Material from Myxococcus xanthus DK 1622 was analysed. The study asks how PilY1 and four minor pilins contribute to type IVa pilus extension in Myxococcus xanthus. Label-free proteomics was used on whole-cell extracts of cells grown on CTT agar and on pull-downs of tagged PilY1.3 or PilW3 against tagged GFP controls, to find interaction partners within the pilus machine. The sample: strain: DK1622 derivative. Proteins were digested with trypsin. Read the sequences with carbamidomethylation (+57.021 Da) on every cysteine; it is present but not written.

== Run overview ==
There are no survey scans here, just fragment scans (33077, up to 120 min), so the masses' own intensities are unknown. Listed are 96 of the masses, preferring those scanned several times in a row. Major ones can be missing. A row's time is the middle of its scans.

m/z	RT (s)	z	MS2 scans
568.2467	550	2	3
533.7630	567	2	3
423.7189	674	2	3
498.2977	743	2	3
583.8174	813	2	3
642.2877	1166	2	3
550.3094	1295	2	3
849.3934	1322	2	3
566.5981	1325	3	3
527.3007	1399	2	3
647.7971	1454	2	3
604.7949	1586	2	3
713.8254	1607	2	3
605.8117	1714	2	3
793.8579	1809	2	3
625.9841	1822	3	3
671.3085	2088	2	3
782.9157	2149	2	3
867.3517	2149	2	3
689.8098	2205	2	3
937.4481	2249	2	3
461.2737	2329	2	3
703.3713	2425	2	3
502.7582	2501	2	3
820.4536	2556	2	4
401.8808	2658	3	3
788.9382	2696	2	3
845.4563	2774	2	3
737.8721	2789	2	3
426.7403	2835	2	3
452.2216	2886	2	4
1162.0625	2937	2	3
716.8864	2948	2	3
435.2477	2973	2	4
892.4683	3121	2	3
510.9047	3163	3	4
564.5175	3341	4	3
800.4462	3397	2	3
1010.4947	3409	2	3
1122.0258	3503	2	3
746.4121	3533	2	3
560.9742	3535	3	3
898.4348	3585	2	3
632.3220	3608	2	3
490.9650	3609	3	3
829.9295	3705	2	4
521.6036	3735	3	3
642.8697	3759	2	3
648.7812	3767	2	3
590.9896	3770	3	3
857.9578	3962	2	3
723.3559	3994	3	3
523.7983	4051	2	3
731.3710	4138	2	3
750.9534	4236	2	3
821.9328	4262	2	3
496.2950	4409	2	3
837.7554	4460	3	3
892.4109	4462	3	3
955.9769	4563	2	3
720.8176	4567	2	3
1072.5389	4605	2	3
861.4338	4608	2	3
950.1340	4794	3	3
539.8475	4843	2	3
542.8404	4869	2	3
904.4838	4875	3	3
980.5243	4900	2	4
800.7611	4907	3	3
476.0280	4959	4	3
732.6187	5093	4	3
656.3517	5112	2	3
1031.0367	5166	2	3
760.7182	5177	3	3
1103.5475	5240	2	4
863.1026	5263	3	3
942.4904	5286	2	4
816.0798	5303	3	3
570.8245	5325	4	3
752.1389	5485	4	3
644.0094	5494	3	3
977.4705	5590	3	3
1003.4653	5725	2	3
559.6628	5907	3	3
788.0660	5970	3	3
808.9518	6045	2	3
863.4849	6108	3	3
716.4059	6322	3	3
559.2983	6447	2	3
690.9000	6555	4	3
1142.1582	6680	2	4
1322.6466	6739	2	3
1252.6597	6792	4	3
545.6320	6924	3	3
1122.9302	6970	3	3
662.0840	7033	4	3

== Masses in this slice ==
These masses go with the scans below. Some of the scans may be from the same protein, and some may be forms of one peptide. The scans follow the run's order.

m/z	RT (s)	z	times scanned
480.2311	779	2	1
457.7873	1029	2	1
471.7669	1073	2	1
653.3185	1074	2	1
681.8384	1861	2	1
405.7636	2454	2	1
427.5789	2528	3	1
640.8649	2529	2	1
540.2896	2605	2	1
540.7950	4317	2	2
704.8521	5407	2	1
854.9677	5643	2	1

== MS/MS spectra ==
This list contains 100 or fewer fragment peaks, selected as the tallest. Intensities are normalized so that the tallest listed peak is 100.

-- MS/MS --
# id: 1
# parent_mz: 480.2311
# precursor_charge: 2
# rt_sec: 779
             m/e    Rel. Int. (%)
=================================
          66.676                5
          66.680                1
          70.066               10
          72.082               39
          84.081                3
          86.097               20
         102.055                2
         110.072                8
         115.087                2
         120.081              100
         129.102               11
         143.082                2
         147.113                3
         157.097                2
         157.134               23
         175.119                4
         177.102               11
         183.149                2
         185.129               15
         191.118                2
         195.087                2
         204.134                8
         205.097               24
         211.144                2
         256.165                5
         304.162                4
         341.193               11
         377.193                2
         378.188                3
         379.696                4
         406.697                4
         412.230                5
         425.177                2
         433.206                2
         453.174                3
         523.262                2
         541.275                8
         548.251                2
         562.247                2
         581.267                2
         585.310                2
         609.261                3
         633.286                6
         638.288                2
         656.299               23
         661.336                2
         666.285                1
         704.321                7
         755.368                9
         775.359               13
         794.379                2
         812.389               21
Peptide matches:
1) FGVDEAHGK, 99%
Protein: Conserved domain protein (MXAN_6050, Q1CZI8)
Labelled peaks:
72.08 V immonium
84.08 K-NH3 immonium
102.06 E immonium
110.07 H immonium
120.08 F immonium
129.10 y(1)-H2O
147.11 y(1)
157.10 int. GV
177.10 a(2)
195.09 int. HG
204.13 y(2)
205.10 b(2)
304.16 b(3)
341.19 y(3)
378.19 y(7)^2
406.70 y(8)^2
412.23 y(4)
453.17 int. DEAH
523.26 y(5)-H2O
541.28 y(5)
638.29 y(6)-H2O
656.30 y(6)
755.37 y(7)
794.38 y(8)-H2O
812.39 y(8)

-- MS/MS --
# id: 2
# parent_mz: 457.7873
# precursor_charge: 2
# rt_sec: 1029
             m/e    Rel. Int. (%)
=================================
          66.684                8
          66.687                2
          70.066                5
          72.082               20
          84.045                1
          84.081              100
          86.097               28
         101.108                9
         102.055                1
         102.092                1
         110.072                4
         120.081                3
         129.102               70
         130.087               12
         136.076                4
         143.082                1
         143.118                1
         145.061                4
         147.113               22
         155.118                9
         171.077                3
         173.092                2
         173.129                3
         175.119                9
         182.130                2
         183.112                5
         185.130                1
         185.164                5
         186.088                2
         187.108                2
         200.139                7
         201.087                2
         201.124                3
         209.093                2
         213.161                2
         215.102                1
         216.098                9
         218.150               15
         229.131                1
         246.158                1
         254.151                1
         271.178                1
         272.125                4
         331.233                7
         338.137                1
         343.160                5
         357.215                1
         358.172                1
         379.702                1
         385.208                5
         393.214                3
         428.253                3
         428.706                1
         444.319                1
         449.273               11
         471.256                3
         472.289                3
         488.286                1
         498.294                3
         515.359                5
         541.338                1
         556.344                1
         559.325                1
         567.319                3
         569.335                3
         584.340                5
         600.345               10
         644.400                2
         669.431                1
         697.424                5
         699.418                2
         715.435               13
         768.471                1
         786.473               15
Peptide matches:
1) KAAEALLAK, 99%
Protein: Conserved domain protein (MXAN_6050, Q1CZI8)
Labelled peaks:
84.05 E-H2O immonium
84.08 K-NH3 immonium
86.10 L/I immonium
101.11 a(1)
102.06 E immonium
129.10 y(1)-H2O
130.09 y(1)-NH3
147.11 y(1)
182.13 b(2)-H2O
183.11 b(2)-NH3
200.14 b(2)
201.12 y(2)-NH3
218.15 y(2)
254.15 b(3)-NH3
271.18 b(3)
272.13 int. AAE
331.23 y(3)
343.16 int. AAEA
385.21 int. AEAL
444.32 y(4)
449.27 parent-NH3^2
471.26 b(5)
515.36 y(5)
556.34 a(6)
567.32 b(6)-NH3
584.34 b(6)
644.40 y(6)
669.43 a(7)
697.42 b(7)
715.44 y(7)
786.47 y(8)
Another precursor seems to contribute: SGAVGAPTVR [z=2] - b(2) 145.06, y(1) 175.12, b(3) 216.10, y(4) 472.29, y(6) 600.35, y(7) 699.42

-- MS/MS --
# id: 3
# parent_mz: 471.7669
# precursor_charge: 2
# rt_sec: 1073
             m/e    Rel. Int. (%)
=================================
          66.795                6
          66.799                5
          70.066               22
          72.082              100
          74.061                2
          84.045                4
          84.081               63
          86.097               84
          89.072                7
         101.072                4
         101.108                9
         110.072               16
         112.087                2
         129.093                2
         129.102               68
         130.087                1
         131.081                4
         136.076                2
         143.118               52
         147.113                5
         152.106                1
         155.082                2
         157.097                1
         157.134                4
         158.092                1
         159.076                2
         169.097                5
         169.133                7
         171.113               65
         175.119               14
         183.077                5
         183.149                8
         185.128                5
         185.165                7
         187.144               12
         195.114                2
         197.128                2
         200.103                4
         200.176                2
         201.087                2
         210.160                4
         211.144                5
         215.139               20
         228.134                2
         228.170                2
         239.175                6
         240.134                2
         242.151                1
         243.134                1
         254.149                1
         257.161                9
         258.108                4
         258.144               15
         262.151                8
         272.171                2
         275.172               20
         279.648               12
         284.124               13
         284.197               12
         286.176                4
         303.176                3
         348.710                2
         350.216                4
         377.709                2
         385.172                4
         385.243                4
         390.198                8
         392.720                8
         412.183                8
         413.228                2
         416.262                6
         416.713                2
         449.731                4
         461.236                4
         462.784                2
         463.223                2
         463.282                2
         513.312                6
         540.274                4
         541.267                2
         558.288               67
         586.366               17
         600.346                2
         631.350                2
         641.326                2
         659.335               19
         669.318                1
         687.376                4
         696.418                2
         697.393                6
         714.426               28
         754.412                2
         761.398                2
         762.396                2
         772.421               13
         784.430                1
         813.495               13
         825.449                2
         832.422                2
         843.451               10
Peptide matches:
1) VALTPADQK, 99%
Protein: Conserved domain protein (MXAN_6050, Q1CZI8)
Labelled peaks:
70.07 P immonium
72.08 V immonium
74.06 T immonium
84.05 Q-NH3 immonium
84.08 K-NH3 immonium
86.10 L/I immonium
101.07 Q immonium
101.11 K immonium
129.10 y(1)-H2O
130.09 y(1)-NH3
143.12 a(2)
147.11 y(1)
157.13 int. AL-CO
169.10 int. PA
171.11 b(2)
185.13 int. AL
187.14 int. LT-CO
197.13 int. LT-H2O
215.14 int. LT
257.16 y(2)-H2O
258.14 y(2)-NH3
275.17 y(2)
279.65 y(5)^2
284.12 int. PAD
284.20 b(3)
286.18 int. ALT
377.71 y(7)-H2O^2
385.17 int. TPAD
385.24 b(4)
390.20 y(3)
412.18 int. PADQ
413.23 y(8)-H2O^2
461.24 y(4)
540.27 y(5)-H2O
541.27 y(5)-NH3
558.29 y(5)
641.33 y(6)-H2O
659.34 y(6)
754.41 y(7)-H2O
772.42 y(7)
825.45 y(8)-H2O
843.45 y(8)
Another precursor seems to contribute: KVQGILQR [z=2] - y(1) 175.12, b(2) 228.17, y(2) 303.18, y(3) 416.26, y(5) 586.37, y(6) 714.43, y(7) 813.50

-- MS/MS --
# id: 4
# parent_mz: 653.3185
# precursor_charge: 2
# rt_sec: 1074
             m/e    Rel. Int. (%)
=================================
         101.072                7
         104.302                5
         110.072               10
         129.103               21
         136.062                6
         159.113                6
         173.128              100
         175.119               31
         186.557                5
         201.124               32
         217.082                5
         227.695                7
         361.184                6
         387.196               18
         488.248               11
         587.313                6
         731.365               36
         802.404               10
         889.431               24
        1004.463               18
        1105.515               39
Peptide matches:
1) TVTDSAGSVTPDR, 99%
Protein: DUF2845 domain-containing protein (MXAN_7306, Q1CW04)
Labelled peaks:
173.13 a(2)
175.12 y(1)
201.12 b(2)
217.08 int. TD
387.20 y(3)
488.25 y(4)
587.31 y(5)
731.37 y(7)
802.40 y(8)
889.43 y(9)
1004.46 y(10)
1105.52 y(11)

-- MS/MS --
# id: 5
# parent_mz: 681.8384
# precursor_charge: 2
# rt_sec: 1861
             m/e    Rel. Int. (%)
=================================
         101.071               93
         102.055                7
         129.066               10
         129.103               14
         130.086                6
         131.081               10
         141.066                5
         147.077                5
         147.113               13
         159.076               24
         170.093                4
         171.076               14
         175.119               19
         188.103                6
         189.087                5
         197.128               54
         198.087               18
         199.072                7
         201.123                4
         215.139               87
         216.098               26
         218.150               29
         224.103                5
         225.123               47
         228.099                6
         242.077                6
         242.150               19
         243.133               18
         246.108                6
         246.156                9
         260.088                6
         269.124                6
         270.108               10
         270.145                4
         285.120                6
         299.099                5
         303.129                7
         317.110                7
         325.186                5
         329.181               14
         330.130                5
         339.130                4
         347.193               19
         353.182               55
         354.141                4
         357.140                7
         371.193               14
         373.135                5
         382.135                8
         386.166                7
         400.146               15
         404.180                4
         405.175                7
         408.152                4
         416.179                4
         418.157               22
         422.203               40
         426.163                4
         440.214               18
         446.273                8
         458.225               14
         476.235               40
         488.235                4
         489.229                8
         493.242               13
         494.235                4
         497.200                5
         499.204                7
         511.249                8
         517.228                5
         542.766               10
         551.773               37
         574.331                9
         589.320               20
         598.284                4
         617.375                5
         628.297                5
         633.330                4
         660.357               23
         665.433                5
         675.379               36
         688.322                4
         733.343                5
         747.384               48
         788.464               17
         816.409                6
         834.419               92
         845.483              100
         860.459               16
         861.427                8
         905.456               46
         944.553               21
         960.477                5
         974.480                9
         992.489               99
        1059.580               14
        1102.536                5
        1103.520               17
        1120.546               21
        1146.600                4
Peptide matches:
1) ELQSASSAIEEAK, 99%
Protein: Conserved domain protein (MXAN_6050, Q1CZI8)
Labelled peaks:
101.07 Q immonium
102.06 a(1)
129.10 y(1)-H2O
130.09 y(1)-NH3
147.11 y(1)
201.12 y(2)-NH3
215.14 a(2)
218.15 y(2)
225.12 b(2)-H2O
228.10 int. SAS-H2O
242.15 int. LQ
243.13 b(2)
246.11 int. SAS
329.18 y(3)-H2O
330.13 int. EEA
347.19 y(3)
353.18 b(3)-H2O
371.19 b(3)
440.21 b(4)-H2O
458.23 b(4)
476.24 y(4)
488.24 y(10)-NH3^2
511.25 b(5)-H2O
551.77 y(11)-H2O^2
589.32 y(5)
598.28 b(6)-H2O
660.36 y(6)
747.38 y(7)
816.41 y(8)-H2O
834.42 y(8)
905.46 y(9)
974.48 y(10)-H2O
992.49 y(10)
1102.54 y(11)-H2O
1103.52 y(11)-NH3
1120.55 y(11)
Another precursor seems to contribute: TGGSDVGLTQTVAR [z=2] - b(2) 159.08, y(1) 175.12, b(3) 216.10, y(2) 246.16, b(4) 303.13, b(5) 418.16, y(4) 446.27, b(6) 517.23, y(5) 574.33, y(6) 675.38, y(7) 788.46, y(8) 845.48, y(9) 944.55, y(10) 1059.58

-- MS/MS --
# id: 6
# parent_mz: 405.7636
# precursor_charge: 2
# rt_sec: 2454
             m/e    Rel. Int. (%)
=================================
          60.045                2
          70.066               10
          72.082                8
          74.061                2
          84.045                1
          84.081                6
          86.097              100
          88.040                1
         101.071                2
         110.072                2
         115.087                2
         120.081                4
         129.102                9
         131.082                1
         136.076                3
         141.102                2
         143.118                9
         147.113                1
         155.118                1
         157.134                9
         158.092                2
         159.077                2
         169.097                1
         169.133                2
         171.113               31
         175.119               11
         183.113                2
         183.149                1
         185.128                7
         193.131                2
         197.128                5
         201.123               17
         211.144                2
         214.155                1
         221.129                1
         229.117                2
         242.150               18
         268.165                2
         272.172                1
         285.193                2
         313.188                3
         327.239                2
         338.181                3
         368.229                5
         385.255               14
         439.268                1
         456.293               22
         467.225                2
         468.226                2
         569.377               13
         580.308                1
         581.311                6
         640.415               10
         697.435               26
Peptide matches:
1) LGALAPIR, 99%
Protein: Conserved domain protein (MXAN_6050, Q1CZI8)
Labelled peaks:
70.07 P immonium
86.10 L/I immonium
141.10 int. AP-CO
143.12 a(2)
157.13 int. AL-CO
158.09 y(1)-NH3
169.10 int. AP
171.11 b(2)
175.12 y(1)
183.15 int. PI-CO
185.13 int. AL
211.14 int. PI
214.16 a(3)
242.15 b(3)
285.19 y(5)^2
313.19 int. GALA
368.23 y(3)-NH3
385.26 y(3)
439.27 y(4)-NH3
456.29 y(4)
569.38 y(5)
640.42 y(6)
697.44 y(7)

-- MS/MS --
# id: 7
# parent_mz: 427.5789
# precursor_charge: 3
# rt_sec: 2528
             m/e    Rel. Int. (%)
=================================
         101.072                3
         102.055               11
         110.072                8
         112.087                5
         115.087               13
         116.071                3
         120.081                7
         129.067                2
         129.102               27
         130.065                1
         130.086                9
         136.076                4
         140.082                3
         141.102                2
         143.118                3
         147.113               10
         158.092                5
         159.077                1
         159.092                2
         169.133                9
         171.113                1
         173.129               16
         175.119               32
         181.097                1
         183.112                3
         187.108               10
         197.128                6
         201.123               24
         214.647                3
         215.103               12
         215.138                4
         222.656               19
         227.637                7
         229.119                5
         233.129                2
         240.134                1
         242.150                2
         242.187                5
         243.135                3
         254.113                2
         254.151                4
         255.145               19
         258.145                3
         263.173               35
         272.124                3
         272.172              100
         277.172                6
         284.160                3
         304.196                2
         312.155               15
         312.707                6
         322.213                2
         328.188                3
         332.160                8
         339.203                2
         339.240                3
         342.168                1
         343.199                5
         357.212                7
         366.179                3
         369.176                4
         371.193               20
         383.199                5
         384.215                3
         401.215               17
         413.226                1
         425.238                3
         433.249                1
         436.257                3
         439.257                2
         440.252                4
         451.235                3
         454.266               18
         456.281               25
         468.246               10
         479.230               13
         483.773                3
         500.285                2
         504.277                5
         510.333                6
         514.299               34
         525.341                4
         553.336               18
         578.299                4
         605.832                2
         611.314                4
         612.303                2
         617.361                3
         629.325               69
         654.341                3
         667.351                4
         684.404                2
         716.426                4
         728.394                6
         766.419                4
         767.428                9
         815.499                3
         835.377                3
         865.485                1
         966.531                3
Peptide matches:
1) LKDVPVDIEPR, 99%
Protein: Conserved domain protein (MXAN_6050, Q1CZI8)
Labelled peaks:
102.06 E immonium
112.09 R-NH3 immonium
158.09 y(1)-NH3
169.13 int. VP-CO
175.12 y(1)
187.11 int. DV-CO
197.13 int. VP
201.12 int. DI-CO
215.10 int. DV
215.14 int. IE-CO
229.12 int. DI
242.19 b(2)
243.14 int. IE
255.15 y(2)-NH3
272.17 y(2)
277.17 b(5)^2
312.16 int. DVP
328.19 int. VDI
339.20 b(3)-H2O
343.20 int. KDV
357.21 b(3)
384.22 b(7)^2
401.22 y(3)
413.23 y(7)^2
425.24 int. PVDI
439.26 b(4)-NH3
440.25 int. KDVP
456.28 b(4)
514.30 y(4)
525.34 a(5)
553.34 b(5)
611.31 y(5)-H2O
612.30 y(5)-NH3
629.33 y(5)
728.39 y(6)
767.43 b(7)

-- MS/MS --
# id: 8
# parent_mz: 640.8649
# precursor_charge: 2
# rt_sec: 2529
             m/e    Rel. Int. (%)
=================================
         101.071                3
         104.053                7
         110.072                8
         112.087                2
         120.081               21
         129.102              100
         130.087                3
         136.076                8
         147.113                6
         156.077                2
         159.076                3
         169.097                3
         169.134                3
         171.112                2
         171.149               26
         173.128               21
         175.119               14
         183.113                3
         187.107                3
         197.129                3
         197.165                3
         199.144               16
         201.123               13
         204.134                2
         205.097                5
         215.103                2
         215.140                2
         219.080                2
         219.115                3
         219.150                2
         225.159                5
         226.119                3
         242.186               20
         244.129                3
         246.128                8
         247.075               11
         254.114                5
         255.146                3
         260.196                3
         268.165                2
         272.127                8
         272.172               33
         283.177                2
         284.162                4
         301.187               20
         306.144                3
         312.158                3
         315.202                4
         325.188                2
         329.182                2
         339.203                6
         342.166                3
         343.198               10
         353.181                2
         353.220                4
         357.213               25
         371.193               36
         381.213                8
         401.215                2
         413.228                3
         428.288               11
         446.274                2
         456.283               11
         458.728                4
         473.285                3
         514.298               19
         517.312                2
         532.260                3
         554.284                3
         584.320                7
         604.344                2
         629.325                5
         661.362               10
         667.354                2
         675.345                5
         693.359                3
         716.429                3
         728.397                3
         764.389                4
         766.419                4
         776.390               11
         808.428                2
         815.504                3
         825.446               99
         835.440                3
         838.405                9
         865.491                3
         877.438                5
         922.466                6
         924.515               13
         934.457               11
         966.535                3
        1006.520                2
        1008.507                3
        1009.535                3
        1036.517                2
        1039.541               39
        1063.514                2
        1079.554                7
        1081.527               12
The same neutral mass as scan 7, at another charge and at about the same time. Shared peaks include scan 7's b(4), y(1), y(2), y(3), y(4), y(5), y(6) and y(7)^2.
Peptide matches:
1) LKDVPVDIEPR, 99%
Protein: Conserved domain protein (MXAN_6050, Q1CZI8)
Labelled peaks:
112.09 R-NH3 immonium
175.12 y(1)
225.16 b(2)-NH3
242.19 b(2)
255.15 y(2)-NH3
268.17 b(5)-H2O^2
272.17 y(2)
312.16 int. DVP
339.20 b(3)-H2O
343.20 int. KDV
357.21 b(3)
401.22 y(3)
413.23 y(7)^2
428.29 a(4)
456.28 b(4)
514.30 y(4)
554.28 int. PVDIE
584.32 y(10)^2
629.33 y(5)
728.40 y(6)
825.45 y(7)
924.52 y(8)
1039.54 y(9)
Another precursor seems to contribute: TVAGLYSDNAIR [z=2] - b(2) 201.12, b(4) 329.18, y(4) 473.29, y(6) 675.35, y(7) 838.41, y(9) 1008.51, y(10) 1079.55

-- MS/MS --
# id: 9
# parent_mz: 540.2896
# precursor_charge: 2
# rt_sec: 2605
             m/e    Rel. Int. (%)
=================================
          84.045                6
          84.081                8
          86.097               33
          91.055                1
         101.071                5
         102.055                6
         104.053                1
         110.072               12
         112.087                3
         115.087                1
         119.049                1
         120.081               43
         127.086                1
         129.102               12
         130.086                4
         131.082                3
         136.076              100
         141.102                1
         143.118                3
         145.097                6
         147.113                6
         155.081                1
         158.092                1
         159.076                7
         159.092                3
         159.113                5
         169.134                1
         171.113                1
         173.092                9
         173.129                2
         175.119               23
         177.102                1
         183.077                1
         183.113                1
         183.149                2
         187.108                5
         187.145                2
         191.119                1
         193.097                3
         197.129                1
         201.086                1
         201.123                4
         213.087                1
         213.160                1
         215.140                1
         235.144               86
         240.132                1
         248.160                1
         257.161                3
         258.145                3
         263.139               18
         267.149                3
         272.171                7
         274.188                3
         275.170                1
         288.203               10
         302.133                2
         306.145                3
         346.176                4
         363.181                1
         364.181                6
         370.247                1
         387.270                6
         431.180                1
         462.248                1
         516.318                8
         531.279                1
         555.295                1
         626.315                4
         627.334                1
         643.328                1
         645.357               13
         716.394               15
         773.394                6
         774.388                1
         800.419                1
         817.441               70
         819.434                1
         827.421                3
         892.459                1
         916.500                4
Peptide matches:
1) YVTAEELVR, 99%
Protein: Conserved domain protein (MXAN_6050, Q1CZI8)
Labelled peaks:
84.05 E-H2O immonium
86.10 L/I immonium
102.06 E immonium
112.09 R-NH3 immonium
136.08 Y immonium
145.10 int. TA-CO
155.08 int. TA-H2O
158.09 y(1)-NH3
173.09 int. TA
173.13 int. VT-CO
175.12 y(1)
183.08 int. AE-H2O
183.11 int. VT-H2O
201.09 int. AE
201.12 int. VT
213.16 int. LV
235.14 a(2)
257.16 y(2)-NH3
263.14 b(2)
274.19 y(2)
302.13 int. TAE
346.18 b(3)-H2O
370.25 y(3)-NH3
387.27 y(3)
431.18 int. TAEE
516.32 y(4)
531.28 parent-H2O^2
645.36 y(5)
716.39 y(6)
800.42 y(7)-NH3
817.44 y(7)

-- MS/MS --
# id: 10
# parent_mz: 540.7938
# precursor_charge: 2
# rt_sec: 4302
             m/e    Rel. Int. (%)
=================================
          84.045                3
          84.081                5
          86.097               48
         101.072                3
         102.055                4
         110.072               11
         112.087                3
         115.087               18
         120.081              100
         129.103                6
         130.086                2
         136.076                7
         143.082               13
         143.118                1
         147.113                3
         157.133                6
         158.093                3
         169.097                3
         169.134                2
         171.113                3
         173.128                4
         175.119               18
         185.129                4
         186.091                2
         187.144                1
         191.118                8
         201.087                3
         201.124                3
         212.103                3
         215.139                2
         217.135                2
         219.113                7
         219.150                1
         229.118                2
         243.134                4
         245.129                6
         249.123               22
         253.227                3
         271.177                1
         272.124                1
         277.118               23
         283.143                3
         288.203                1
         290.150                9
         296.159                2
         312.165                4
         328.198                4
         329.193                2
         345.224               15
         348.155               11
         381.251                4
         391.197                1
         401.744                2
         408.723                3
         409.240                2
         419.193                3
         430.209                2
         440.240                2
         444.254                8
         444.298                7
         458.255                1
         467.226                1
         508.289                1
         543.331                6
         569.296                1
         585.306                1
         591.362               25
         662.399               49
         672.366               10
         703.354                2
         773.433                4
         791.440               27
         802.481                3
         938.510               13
Peptide matches:
1) AAFEAFVGLR, 99%
Protein: Conserved domain protein (MXAN_6050, Q1CZI8)
Labelled peaks:
84.05 E-H2O immonium
86.10 L/I immonium
102.06 E immonium
112.09 R-NH3 immonium
115.09 a(2)
120.08 F immonium
143.08 b(2)
143.12 int. GL-CO
158.09 y(1)-NH3
171.11 int. GL
175.12 y(1)
191.12 int. AF-CO
201.09 int. EA
219.11 int. AF
249.12 int. FE-CO
271.18 y(2)-NH3
277.12 int. FE
288.20 y(2)
290.15 b(3)
328.20 y(3)-NH3
345.22 y(3)
348.16 int. AFE
391.20 a(4)
419.19 b(4)
444.30 y(4)
591.36 y(5)
662.40 y(6)
773.43 y(7)-H2O
791.44 y(7)
938.51 y(8)

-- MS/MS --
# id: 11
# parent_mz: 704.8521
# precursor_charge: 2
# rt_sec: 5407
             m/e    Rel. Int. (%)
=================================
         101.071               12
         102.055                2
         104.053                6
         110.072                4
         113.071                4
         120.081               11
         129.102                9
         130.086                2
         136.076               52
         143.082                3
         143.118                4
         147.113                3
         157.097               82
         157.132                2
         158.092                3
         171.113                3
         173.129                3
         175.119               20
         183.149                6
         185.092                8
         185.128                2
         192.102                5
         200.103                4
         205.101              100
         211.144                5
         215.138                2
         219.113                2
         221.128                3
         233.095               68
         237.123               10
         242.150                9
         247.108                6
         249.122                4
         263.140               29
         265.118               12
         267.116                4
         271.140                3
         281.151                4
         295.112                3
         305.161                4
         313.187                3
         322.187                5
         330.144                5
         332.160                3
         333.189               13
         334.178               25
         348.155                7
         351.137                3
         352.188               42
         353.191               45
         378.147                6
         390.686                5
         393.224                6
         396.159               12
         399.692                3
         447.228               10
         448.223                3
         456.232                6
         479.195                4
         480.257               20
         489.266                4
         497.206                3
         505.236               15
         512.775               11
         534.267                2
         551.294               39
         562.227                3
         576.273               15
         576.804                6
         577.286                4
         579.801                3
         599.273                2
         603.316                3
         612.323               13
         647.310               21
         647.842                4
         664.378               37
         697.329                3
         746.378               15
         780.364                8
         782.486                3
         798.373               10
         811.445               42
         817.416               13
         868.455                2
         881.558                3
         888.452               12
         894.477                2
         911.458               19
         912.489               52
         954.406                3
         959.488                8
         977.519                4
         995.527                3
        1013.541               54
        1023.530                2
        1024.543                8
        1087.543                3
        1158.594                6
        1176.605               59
Peptide matches:
1) TMYTTFLASAFR, 99%
Protein: Conserved domain protein (MXAN_6050, Q1CZI8)
Labelled peaks:
104.05 M immonium
120.08 F immonium
136.08 Y immonium
157.13 int. LA-CO
158.09 y(1)-NH3
175.12 y(1)
185.13 int. LA
205.10 a(2)
219.11 int. AF
221.13 int. TF-CO
233.10 b(2)
237.12 int. YT-CO
247.11 int. YT-H2O
249.12 int. TF
265.12 int. YT
267.12 int. MY-CO
295.11 int. MY
305.16 y(2)-NH3
322.19 y(2)
378.15 b(3)-H2O
393.22 y(3)
396.16 b(3)
479.20 b(4)-H2O
480.26 y(4)
497.21 b(4)
534.27 y(5)-NH3
551.29 y(5)
579.80 y(10)-H2O^2
664.38 y(6)
811.45 y(7)
894.48 y(8)-H2O
912.49 y(8)
995.53 y(9)-H2O
1013.54 y(9)
1158.59 y(10)-H2O
1176.61 y(10)
Another precursor seems to contribute: DARPDAATLLQAAAVAAGDASR [z=3] - y(3) 333.19, y(5) 505.24, y(6) 576.27, y(7) 647.31, b(7) 697.33, y(8) 746.38, b(8) 798.37, y(9) 817.42, y(10) 888.45, b(9) 911.46, y(11) 959.49, b(10) 1024.54, y(12) 1087.54

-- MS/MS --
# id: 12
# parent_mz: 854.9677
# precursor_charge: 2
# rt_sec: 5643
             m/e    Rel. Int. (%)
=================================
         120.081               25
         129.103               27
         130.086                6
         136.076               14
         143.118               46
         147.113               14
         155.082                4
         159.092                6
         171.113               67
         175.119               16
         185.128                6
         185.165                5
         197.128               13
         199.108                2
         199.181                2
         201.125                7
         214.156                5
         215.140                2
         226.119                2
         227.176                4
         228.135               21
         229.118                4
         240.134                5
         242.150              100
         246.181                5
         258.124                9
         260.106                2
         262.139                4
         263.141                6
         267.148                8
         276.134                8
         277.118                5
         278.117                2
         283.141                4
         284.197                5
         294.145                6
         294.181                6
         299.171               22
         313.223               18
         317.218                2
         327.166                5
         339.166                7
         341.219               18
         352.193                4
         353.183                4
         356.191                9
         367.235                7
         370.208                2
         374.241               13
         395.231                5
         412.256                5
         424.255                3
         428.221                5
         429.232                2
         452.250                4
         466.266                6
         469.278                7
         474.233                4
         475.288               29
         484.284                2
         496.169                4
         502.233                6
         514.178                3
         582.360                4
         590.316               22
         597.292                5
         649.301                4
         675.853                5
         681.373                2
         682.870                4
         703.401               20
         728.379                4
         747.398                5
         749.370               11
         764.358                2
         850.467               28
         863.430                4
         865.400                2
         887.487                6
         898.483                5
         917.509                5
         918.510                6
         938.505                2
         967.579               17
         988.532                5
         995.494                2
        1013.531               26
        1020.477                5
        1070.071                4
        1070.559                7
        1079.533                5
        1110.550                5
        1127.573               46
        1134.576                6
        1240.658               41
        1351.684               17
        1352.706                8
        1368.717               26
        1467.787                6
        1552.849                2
Peptide matches:
1) GIAVQLNYFLDTGAVK, 99%
Protein: Conserved domain protein (MXAN_6050, Q1CZI8)
Labelled peaks:
120.08 F immonium
129.10 y(1)-H2O
130.09 y(1)-NH3
136.08 Y immonium
143.12 a(2)
147.11 y(1)
171.11 b(2)
185.13 int. IA
201.13 int. LD-CO
214.16 a(3)
228.14 int. VQ
229.12 int. LD
242.15 b(3)
246.18 y(2)
284.20 int. IAV
299.17 int. AVQ
313.22 a(4)
317.22 y(3)
341.22 b(4)
356.19 int. QLN
374.24 y(4)
412.26 int. IAVQ
452.25 b(5)-NH3
469.28 b(5)
475.29 y(5)
582.36 b(6)
590.32 y(6)
675.85 y(12)-H2O^2
703.40 y(7)
850.47 y(8)
988.53 b(9)-H2O
1013.53 y(9)
1110.55 y(10)-NH3
1127.57 y(10)
1240.66 y(11)
1351.68 y(12)-NH3
1368.72 y(12)
1467.79 y(13)
Another precursor seems to contribute: KEDLEIVAINDLDKPAALAHLFK [z=3] - y(2) 294.18, b(6) 728.38, b(8) 898.48, y(9) 967.58, y(14) 1552.85

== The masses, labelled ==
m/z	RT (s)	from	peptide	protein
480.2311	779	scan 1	FGVDEAHGK	Conserved domain protein (Q1CZI8)
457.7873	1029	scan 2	KAAEALLAK	Conserved domain protein (Q1CZI8)
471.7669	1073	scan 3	VALTPADQK	Conserved domain protein (Q1CZI8)
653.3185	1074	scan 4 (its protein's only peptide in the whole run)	TVTDSAGSVTPDR	DUF2845 domain-containing protein (Q1CW04) (rests on one peptide)
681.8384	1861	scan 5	ELQSASSAIEEAK	Conserved domain protein (Q1CZI8)
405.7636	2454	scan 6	LGALAPIR	Conserved domain protein (Q1CZI8)
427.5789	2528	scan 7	LKDVPVDIEPR	Conserved domain protein (Q1CZI8)
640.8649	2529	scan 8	LKDVPVDIEPR	Conserved domain protein (Q1CZI8)
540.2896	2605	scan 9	YVTAEELVR	Conserved domain protein (Q1CZI8)
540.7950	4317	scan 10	AAFEAFVGLR	Conserved domain protein (Q1CZI8)
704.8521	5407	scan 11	TMYTTFLASAFR	Conserved domain protein (Q1CZI8)
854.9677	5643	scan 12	GIAVQLNYFLDTGAVK	Conserved domain protein (Q1CZI8)

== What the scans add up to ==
- Scans 1, 2, 3, 5, 6, 7, 8, 9, 10, 11 and 12: 10 peptides of Conserved domain protein (MXAN_6050, Q1CZI8). These scans cover residues 331-340, 373-380, 437-445, 482-494, 519-530, 534-558, 593-601 and 616-635 of its 639 residues.